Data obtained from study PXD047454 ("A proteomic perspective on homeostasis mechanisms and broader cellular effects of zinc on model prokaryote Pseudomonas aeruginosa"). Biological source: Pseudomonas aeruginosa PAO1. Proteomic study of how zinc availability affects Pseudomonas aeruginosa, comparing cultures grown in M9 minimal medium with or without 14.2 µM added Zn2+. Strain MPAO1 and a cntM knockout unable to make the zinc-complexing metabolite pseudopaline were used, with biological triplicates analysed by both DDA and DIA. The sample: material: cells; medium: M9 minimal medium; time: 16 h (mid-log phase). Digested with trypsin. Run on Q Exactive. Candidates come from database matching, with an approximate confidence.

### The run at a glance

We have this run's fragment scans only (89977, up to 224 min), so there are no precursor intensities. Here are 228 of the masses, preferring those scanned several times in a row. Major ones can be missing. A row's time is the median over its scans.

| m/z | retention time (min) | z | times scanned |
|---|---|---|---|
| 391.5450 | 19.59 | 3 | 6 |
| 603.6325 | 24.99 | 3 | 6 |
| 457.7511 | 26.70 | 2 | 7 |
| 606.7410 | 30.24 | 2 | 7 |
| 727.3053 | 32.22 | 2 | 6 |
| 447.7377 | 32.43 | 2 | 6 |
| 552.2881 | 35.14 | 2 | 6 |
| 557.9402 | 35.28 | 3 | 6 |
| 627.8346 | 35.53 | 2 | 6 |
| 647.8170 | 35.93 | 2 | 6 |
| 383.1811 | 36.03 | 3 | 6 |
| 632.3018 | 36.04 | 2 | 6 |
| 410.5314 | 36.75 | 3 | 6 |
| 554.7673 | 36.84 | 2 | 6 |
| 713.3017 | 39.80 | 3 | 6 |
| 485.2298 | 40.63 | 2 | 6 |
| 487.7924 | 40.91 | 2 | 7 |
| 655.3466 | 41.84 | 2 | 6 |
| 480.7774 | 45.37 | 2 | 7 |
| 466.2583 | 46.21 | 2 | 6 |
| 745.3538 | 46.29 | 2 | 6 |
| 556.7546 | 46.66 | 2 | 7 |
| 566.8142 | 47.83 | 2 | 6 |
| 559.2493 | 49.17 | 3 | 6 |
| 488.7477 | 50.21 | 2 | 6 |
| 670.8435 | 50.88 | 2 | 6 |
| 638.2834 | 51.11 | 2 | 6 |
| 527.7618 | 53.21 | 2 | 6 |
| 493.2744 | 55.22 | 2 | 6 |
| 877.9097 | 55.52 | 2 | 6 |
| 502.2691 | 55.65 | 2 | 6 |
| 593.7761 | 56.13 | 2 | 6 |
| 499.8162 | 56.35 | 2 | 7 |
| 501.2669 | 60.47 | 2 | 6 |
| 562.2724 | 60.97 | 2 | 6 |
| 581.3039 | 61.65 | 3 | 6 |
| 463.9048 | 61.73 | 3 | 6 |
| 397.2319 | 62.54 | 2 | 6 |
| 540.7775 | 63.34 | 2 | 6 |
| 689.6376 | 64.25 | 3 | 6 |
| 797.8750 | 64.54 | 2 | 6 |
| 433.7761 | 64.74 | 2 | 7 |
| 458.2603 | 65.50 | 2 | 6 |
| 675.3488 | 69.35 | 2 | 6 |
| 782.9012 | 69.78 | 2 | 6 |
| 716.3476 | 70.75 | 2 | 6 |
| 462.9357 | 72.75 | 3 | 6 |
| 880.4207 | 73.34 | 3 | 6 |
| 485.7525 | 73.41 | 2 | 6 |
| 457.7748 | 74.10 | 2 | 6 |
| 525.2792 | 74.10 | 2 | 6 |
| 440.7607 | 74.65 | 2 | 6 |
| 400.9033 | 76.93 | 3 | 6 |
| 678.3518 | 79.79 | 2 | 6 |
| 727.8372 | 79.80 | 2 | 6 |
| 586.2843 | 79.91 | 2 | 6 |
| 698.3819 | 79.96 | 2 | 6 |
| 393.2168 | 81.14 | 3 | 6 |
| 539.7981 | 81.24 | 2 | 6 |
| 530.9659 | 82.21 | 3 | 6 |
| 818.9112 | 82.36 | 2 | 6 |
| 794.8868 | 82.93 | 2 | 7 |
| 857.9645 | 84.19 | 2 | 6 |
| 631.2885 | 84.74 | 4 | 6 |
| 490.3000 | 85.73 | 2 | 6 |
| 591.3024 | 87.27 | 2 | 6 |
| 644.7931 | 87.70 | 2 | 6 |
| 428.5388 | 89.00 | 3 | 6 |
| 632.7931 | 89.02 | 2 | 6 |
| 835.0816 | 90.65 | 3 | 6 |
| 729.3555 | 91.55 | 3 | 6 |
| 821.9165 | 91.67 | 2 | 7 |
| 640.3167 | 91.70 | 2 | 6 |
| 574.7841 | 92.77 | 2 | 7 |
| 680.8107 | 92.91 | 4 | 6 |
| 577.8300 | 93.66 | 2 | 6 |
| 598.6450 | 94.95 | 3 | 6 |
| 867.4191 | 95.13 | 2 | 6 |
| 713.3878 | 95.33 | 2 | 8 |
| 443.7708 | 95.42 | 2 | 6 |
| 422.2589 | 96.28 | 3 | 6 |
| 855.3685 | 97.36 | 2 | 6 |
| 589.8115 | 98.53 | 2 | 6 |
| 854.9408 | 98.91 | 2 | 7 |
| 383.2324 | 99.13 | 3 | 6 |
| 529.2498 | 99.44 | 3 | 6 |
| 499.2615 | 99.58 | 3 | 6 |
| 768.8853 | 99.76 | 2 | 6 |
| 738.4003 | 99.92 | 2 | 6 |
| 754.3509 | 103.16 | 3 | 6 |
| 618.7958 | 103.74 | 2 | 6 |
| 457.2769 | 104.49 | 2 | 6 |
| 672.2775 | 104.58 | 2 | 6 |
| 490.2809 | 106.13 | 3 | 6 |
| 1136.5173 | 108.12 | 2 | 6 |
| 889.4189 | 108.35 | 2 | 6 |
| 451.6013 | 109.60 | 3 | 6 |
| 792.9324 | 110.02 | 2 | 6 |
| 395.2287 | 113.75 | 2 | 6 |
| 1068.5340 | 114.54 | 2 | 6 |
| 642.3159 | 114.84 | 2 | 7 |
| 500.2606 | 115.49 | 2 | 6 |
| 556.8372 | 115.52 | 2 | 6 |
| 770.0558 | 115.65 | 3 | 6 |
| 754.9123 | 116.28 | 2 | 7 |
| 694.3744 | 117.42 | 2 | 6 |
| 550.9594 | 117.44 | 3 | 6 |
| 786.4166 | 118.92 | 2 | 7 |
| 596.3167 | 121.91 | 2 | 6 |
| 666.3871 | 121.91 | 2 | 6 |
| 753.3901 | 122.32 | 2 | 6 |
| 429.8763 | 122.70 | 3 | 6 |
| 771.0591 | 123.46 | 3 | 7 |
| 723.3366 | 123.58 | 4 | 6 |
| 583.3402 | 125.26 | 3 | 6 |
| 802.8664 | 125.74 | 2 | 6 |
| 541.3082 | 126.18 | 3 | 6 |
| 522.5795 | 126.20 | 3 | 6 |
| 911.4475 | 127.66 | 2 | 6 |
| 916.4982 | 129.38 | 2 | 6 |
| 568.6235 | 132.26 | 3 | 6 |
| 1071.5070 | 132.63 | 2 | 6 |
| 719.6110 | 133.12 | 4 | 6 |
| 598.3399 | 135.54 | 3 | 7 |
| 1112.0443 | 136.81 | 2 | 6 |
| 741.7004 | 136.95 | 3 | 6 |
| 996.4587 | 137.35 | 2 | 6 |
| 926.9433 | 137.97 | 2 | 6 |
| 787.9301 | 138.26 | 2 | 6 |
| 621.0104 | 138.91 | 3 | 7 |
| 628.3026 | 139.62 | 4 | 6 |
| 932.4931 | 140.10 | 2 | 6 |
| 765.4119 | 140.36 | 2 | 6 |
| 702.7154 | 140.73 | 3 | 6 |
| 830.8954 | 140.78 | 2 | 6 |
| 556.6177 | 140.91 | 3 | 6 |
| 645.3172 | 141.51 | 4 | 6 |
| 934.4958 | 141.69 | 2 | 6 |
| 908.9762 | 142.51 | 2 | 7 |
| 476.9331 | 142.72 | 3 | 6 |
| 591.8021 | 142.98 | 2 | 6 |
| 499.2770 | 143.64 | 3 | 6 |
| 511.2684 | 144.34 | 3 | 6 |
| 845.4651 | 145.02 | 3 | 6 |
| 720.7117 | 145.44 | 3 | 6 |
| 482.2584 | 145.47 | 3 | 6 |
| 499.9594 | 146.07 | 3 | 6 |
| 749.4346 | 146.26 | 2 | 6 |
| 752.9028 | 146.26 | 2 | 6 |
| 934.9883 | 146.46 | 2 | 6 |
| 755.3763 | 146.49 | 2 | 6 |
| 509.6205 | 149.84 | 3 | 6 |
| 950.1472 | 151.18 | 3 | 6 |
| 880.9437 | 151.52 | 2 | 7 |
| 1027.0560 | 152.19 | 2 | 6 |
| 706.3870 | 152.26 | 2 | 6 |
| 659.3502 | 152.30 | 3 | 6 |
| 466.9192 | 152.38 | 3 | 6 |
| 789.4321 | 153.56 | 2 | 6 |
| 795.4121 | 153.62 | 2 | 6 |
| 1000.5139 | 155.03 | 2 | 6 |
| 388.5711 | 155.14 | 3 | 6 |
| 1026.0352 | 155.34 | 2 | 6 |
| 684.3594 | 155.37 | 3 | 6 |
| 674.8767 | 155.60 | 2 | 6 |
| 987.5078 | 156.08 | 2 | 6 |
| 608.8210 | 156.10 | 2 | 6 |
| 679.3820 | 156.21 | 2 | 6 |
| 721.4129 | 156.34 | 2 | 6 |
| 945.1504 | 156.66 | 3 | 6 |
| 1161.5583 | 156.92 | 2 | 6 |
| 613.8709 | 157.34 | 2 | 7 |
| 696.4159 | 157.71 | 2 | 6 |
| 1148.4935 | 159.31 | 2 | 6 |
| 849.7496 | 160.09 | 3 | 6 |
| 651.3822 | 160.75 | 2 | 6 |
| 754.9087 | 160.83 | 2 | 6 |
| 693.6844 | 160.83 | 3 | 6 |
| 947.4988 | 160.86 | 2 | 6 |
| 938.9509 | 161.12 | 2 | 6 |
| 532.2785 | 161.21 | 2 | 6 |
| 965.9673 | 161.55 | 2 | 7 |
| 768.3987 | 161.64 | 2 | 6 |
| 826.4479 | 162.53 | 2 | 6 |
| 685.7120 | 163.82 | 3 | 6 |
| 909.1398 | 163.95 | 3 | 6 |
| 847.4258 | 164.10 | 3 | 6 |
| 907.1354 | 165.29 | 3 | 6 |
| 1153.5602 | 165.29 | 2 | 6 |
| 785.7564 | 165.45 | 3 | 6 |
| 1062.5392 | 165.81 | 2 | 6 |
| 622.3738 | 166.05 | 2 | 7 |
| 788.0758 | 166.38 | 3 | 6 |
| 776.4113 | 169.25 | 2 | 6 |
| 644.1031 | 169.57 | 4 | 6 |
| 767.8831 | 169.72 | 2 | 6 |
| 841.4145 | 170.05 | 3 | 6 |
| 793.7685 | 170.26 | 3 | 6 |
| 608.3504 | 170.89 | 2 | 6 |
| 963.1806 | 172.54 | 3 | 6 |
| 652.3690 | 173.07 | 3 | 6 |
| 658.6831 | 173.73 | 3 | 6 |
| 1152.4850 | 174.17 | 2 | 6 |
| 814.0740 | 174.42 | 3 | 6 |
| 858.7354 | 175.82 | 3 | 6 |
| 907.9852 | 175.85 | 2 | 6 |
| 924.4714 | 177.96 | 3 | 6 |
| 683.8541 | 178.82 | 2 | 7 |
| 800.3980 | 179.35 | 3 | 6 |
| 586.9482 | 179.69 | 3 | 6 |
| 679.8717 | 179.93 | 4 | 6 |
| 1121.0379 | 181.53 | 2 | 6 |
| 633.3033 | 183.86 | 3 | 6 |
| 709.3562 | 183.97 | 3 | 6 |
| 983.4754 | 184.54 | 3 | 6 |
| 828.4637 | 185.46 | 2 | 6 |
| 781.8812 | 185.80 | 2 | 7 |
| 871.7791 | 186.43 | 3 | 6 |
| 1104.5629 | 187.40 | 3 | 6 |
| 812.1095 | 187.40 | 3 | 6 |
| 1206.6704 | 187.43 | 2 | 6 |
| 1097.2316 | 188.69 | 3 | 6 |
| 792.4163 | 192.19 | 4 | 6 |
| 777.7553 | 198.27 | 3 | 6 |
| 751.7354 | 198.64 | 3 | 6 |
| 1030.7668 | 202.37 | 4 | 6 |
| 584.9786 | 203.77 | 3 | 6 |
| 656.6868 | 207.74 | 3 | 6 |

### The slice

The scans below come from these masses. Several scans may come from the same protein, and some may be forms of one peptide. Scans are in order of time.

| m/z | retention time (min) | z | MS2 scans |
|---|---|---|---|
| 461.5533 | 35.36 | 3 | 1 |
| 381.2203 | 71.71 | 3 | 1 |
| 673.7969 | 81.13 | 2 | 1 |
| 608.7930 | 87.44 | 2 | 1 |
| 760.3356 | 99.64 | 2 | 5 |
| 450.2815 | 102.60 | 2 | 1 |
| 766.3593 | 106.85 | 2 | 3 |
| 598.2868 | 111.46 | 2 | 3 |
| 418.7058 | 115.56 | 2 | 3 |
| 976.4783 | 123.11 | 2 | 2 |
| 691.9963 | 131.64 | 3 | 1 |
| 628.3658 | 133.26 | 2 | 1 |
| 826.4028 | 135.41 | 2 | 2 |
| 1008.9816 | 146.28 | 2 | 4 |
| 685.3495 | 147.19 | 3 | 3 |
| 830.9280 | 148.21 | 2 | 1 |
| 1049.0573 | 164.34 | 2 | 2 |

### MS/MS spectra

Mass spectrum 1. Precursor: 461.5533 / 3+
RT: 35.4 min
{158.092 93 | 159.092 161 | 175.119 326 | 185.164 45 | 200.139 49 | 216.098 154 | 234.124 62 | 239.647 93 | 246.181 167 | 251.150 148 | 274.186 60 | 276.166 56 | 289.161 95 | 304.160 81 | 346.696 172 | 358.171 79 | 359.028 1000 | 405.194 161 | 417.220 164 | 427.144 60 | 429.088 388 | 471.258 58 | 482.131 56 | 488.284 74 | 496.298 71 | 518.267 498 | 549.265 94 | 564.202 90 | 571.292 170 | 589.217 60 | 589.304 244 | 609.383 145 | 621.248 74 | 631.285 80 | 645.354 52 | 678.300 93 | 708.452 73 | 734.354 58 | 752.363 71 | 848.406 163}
Ion assignments: y4 = 518.267; y1 = 175.119; y5 = 589.304; y5-H2O = 571.292; y3 = 417.220; y2 = 289.161; y1-NH3 = 158.092; b5 = 631.285; b3 = 358.171; y6 = 752.363; b4 = 471.258; y6-H2O = 734.354
Proposed peptides:
- KNDIC[Carbamidomethyl]YATQNR [confident, 99%]
Source protein: 4-hydroxy-3-methylbut-2-enyl diphosphate reductase (ispH, Q9HVM7)

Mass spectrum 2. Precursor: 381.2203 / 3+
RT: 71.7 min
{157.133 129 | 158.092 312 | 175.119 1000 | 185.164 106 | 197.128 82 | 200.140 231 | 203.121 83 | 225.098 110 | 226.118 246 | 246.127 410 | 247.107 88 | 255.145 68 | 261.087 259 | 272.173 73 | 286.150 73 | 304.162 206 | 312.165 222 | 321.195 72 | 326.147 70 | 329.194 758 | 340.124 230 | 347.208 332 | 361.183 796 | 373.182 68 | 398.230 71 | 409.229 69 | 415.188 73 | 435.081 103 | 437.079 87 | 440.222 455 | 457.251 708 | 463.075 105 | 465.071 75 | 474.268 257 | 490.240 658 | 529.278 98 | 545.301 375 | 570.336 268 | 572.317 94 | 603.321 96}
Ion assignments: y1 = 175.119; y3 = 329.194; y4 = 457.251; y4-NH3 = 440.222; b3 = 347.208; y1-NH3 = 158.092; y5 = 570.336; internal PQ = 226.118; b2 = 200.140; y3-NH3 = 312.165; b5 = 572.317; y2 = 272.173; y7^2 = 398.230; y2-NH3 = 255.145
Proposed peptides:
- AKFPQIQGPR [confident, 99%]
Source protein: 4-hydroxy-3-methylbut-2-enyl diphosphate reductase (ispH, Q9HVM7)

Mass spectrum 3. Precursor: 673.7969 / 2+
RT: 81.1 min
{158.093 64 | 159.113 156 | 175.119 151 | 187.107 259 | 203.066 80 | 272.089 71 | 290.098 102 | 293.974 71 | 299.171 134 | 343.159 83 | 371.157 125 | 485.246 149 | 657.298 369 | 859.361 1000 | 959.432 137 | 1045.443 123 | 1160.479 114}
Ion assignments: y7 = 859.361; y5 = 657.298; b2 = 187.107; a2 = 159.113; y1 = 175.119; y3 = 485.246; b4-H2O = 371.157; y9 = 1045.443; y10 = 1160.479; internal SDS = 290.098; internal SD = 203.066; internal SDS-H2O = 272.089; y1-NH3 = 158.093
Proposed peptides:
- VSDSVSDGDFYR [confident, 99%]
Source protein: Replicative DNA helicase (dnaB, Q9HUN3)

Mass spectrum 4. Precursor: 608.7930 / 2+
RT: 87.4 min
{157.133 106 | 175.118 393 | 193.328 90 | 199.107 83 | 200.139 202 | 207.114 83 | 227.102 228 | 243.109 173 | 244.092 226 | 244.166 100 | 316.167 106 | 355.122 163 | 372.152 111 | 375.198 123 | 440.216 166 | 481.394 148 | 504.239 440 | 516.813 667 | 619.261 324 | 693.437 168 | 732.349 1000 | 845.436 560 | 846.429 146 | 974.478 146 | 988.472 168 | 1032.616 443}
Ion assignments: y6 = 732.349; y7 = 845.436; y4 = 504.239; y1 = 175.118; y5 = 619.261; internal NE = 244.092; b3 = 243.109; b4-NH3 = 355.122; y8 = 974.478; y3 = 375.198; b4 = 372.152
Proposed peptides:
- GANEILDEAER [confident, 99%]
Source protein: Replicative DNA helicase (dnaB, Q9HUN3)

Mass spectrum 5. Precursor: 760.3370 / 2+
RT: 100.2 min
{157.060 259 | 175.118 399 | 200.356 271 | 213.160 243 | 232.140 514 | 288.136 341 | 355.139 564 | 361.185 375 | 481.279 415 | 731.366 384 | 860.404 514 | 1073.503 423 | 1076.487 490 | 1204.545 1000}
Ion assignments: y11 = 1204.545; b3-H2O = 355.139; y2 = 232.140; y7 = 860.404; y9 = 1076.487; y1 = 175.118; y6 = 731.366; y3 = 361.185; a2 = 288.136
Proposed peptides:
- EWGASEEQELEGR [confident, 99%]
Source protein: 4-hydroxy-3-methylbut-2-enyl diphosphate reductase (ispH, Q9HVM7)

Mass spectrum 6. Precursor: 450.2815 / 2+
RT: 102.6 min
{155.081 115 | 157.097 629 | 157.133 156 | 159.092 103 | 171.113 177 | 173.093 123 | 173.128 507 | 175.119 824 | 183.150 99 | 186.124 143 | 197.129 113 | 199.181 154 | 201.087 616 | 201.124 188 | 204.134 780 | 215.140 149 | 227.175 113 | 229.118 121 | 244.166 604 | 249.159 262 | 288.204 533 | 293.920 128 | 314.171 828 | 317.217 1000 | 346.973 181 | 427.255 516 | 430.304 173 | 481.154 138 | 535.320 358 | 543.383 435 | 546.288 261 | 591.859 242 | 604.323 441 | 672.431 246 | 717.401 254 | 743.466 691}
Ion assignments: y3 = 317.217; internal AEI = 314.171; y2 = 204.134; y7 = 743.466; b2 = 157.097; internal AEII = 427.255; y5 = 543.383; y6 = 672.431; y4 = 430.304; y2-H2O = 186.124
Proposed peptides:
- GVAEIIIGK [confident, 98%]
Source protein: Replicative DNA helicase (dnaB, Q9HUN3)

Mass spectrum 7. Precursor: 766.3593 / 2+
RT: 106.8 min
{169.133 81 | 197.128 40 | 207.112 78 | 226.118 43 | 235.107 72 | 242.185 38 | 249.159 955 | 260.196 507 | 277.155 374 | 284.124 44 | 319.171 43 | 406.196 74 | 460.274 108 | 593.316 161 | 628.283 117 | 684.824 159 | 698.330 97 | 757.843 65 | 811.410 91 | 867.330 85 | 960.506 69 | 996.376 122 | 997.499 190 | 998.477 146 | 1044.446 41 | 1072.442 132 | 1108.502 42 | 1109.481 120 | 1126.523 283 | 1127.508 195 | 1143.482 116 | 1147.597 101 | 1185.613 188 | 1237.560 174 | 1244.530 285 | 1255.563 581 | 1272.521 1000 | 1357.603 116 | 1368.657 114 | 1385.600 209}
Ion assignments: no ion series assigned
Proposed peptides: unassigned

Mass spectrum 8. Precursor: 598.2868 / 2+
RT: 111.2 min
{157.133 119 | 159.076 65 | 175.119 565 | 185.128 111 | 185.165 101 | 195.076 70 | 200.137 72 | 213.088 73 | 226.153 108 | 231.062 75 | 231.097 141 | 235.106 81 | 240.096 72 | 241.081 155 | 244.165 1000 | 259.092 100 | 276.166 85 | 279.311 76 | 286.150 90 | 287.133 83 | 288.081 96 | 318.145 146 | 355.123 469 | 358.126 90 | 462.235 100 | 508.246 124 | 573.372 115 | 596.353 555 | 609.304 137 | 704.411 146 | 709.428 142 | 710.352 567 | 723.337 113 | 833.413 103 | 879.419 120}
Ion assignments: y2 = 244.165; y6 = 710.352; b3-H2O = 355.123; b2-H2O = 241.081; a2 = 231.097; y5 = 609.304; y2-H2O = 226.153; b2 = 259.092; y4 = 462.235; internal FS = 235.106
Proposed peptides:
- EENITFSMPK [confident, 99%]
Source protein: 4-hydroxy-3-methylbut-2-enyl diphosphate reductase (ispH, Q9HVM7)

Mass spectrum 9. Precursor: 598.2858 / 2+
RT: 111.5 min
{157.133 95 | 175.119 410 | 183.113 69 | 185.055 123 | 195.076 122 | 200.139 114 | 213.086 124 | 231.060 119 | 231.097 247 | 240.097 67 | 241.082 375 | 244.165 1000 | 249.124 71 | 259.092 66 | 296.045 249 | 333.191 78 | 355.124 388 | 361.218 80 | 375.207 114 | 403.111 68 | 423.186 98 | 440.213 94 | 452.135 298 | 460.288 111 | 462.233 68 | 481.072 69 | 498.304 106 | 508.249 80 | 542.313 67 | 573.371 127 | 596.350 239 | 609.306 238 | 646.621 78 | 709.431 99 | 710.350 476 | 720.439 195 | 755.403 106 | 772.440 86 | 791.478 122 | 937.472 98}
Same precursor as scan 8 and at about the same time. The peaks in common include that scan's b2, y2, y4, y5 and y6.
Ion assignments: y2 = 244.165; y6 = 710.350; b3-H2O = 355.124; b2-H2O = 241.082; a2 = 231.097; y5 = 609.306; y3 = 375.207; y8 = 937.472; internal TF = 249.124; y4 = 462.233; b2 = 259.092
Proposed peptides:
- EENITFSMPK [confident, 99%]
Source protein: 4-hydroxy-3-methylbut-2-enyl diphosphate reductase (ispH, Q9HVM7)

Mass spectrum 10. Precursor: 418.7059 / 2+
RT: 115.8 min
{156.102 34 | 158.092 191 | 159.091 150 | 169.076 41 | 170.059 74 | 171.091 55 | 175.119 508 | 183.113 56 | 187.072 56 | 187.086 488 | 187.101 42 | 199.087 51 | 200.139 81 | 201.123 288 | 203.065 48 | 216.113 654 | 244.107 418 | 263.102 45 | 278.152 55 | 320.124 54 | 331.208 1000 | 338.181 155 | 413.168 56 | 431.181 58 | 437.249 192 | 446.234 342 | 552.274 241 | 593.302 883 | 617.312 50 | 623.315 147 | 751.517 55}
Ion assignments: y3 = 331.208; y5 = 593.302; a2 = 216.113; y1 = 175.119; b2 = 244.107; y4 = 446.234; y1-NH3 = 158.092; Imm-W = 159.091; internal FDG = 320.124; internal FD = 263.102
Proposed peptides:
- GWFDGVR [confident, 98%]
Source protein: 4-hydroxy-3-methylbut-2-enyl diphosphate reductase (ispH, Q9HVM7)

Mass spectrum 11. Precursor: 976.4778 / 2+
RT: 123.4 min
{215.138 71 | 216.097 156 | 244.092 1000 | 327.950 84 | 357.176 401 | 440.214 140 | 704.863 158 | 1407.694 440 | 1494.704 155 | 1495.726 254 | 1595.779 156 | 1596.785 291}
Ion assignments: b2 = 244.092; y12 = 1407.694; b3 = 357.176; y14 13C = 1596.785; a2 = 216.097; y14 = 1595.779; b4-H2O = 440.214; internal IT = 215.138
Proposed peptides:
- NEITSPEQYDLETTALK [probable, 90%]
Source protein: Replicative DNA helicase (dnaB, Q9HUN3)

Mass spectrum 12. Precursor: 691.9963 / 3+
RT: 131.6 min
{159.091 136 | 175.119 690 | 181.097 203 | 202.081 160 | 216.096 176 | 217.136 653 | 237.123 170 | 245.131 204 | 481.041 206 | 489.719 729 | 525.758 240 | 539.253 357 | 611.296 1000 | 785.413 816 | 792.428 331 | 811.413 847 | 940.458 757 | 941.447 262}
Ion assignments: no ion series assigned
Proposed peptides: no reliable match

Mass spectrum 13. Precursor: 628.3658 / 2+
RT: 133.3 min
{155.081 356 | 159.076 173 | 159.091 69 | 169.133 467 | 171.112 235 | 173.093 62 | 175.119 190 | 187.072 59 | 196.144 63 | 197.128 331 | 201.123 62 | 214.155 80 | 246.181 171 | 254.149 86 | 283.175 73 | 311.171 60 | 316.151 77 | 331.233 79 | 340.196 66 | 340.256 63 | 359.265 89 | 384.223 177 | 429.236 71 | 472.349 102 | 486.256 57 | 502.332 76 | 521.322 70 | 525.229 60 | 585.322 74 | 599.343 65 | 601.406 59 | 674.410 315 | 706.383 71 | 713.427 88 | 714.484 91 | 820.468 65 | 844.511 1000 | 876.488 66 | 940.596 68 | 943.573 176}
Ion assignments: y8 = 844.511; y6 = 674.410; y9 = 943.573; b2 = 159.076; y2 = 246.181; y4 = 472.349; y3 = 359.265; internal GPV = 254.149; internal ISD = 316.151; internal ISDI = 429.236; internal GGPV = 311.171
Proposed peptides:
- TGGPVGISDILVK [confident, 99%]
Source protein: Replicative DNA helicase (dnaB, Q9HUN3)

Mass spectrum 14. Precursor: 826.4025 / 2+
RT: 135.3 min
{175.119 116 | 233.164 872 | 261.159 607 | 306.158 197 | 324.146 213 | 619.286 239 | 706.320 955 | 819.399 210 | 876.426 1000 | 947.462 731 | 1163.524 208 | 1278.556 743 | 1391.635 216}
Ion assignments: y8 = 876.426; y6 = 706.320; a2 = 233.164; y12 = 1278.556; y9 = 947.462; b2 = 261.159; y5 = 619.286; y13 = 1391.635; y7 = 819.399; y11 = 1163.524; y2 = 306.158; y1 = 175.119
Proposed peptides:
- LFIDDTAGISPSEMR [confident, 99%]
Source protein: Replicative DNA helicase (dnaB, Q9HUN3)

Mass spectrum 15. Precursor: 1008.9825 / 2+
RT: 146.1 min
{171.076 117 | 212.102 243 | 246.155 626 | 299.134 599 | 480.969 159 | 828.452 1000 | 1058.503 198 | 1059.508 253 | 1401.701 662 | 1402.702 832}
Ion assignments: y8 = 828.452; y13 13C = 1402.702; y13 = 1401.701; y2 = 246.155; internal PNS = 299.134; y10 13C = 1059.508; internal PN = 212.102; y10 = 1058.503; b2-H2O = 171.076
Proposed peptides:
- STEPNSPFVDDPLSAVDAR [possible, 60%]
- other [possible, 40%]
Source protein: UPF0502 protein PA3453 (PA3453, Q9HYF3) (or a close relative), if the peptide is right

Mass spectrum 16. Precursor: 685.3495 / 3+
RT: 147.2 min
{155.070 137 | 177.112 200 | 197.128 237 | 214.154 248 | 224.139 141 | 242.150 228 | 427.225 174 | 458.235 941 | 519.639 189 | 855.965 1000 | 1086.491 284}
Ion assignments: y4 = 458.235; y10 = 1086.491; a2 = 214.154; b2 = 242.150; b2-H2O = 224.139
Proposed peptides:
- QLIGISNEIADSAFHPEGR [possible, 60%]
- other [possible, 40%]
Source protein: Replicative DNA helicase (dnaB, Q9HUN3), if the peptide is right

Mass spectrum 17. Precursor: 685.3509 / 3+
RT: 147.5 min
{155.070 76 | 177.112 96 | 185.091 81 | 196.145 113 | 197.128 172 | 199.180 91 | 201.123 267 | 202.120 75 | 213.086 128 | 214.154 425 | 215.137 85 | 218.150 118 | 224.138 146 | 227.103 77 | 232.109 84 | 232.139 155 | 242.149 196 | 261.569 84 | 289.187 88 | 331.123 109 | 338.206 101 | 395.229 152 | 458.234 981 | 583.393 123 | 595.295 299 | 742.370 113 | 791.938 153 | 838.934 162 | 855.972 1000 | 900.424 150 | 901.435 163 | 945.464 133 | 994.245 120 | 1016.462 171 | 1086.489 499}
Ion assignments: y4 = 458.234; y10 = 1086.489; a2 = 214.154; y5 = 595.295; internal IS = 201.123; b2 = 242.149; y8 13C = 901.435; y2 = 232.139; b4-NH3 = 395.229; y8 = 900.424; b2-H2O = 224.138; y6 = 742.370; internal SNE = 331.123; b3-NH3 = 338.206; internal PE = 227.103
Proposed peptides:
- QLIGISNEIADSAFHPEGR [probable, 90%]
Source protein: Replicative DNA helicase (dnaB, Q9HUN3)

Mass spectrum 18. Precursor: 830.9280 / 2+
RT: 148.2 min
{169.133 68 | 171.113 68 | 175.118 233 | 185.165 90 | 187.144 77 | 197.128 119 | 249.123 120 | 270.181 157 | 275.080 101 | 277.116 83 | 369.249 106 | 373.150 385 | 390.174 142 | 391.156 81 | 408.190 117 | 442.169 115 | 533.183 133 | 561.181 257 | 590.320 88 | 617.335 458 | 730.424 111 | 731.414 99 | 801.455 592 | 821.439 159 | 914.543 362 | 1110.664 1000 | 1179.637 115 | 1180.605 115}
Ion assignments: y10 = 1110.664; y7 = 801.455; y5 = 617.335; b3-H2O = 373.150; y8 = 914.543; y1 = 175.118; b4-H2O = 533.183; a2 = 249.123; internal PV = 197.128; y6 = 730.424; internal NC[Carbamidomethyl] = 275.080; b2 = 277.116; b3 = 391.156; internal PV-CO = 169.133
Proposed peptides:
- EFNC[Carbamidomethyl]PVIALSQLNR [confident, 99%]
Source protein: Replicative DNA helicase (dnaB, Q9HUN3)

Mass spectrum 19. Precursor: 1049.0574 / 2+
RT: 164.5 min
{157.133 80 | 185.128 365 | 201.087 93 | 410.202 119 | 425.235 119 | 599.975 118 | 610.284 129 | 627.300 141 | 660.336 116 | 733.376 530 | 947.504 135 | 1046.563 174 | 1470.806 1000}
Ion assignments: y13 = 1470.806; y6 = 733.376; b2 = 185.128; y9 = 1046.563; b6 = 627.300; y8 = 947.504; b6-NH3 = 610.284; internal PIDV = 425.235; internal AE = 201.087; a2 = 157.133
Proposed peptides:
- LAEANQPIDVVTLSEQLEK [probable, 90%]
Source protein: Replicative DNA helicase (dnaB, Q9HUN3)

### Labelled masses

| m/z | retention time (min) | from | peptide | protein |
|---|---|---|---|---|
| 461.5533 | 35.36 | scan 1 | KNDIC[Carbamidomethyl]YATQNR | ispH |
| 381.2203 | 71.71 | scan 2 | AKFPQIQGPR | ispH |
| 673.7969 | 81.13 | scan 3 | VSDSVSDGDFYR | dnaB |
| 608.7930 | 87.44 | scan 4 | GANEILDEAER | dnaB |
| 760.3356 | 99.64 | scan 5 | EWGASEEQELEGR | ispH |
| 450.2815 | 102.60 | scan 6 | GVAEIIIGK | dnaB |
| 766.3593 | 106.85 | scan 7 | unknown | - |
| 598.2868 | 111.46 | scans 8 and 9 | EENITFSMPK | ispH |
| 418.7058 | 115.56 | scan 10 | GWFDGVR | ispH |
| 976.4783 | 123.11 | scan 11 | NEITSPEQYDLETTALK | dnaB |
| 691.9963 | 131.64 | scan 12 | unknown | - |
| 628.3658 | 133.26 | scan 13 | TGGPVGISDILVK | dnaB |
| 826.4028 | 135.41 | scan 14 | LFIDDTAGISPSEMR | dnaB |
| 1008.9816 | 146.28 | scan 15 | STEPNSPFVDDPLSAVDAR (uncertain) | PA3453 (or a close relative), if the peptide is right |
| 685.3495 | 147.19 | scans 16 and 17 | QLIGISNEIADSAFHPEGR | dnaB |
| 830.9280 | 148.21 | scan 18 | EFNC[Carbamidomethyl]PVIALSQLNR | dnaB |
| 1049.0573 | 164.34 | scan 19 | LAEANQPIDVVTLSEQLEK | dnaB |

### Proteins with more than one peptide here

- Scans 1, 2, 5, 8, 9 and 10: 5 peptides of 4-hydroxy-3-methylbut-2-enyl diphosphate reductase (ispH, Q9HVM7). These scans cover residues 184-204, 255-261 and 285-307 of its 314 residues.
- Scans 3, 4, 6, 11, 13, 14, 17, 18 and 19: 9 peptides of Replicative DNA helicase (dnaB, Q9HUN3). These scans cover residues 2-18, 44-55, 68-86, 127-156, 168-180, 300-314, 365-378 and 423-431 of its 464 residues. Scan 16 may belong here too.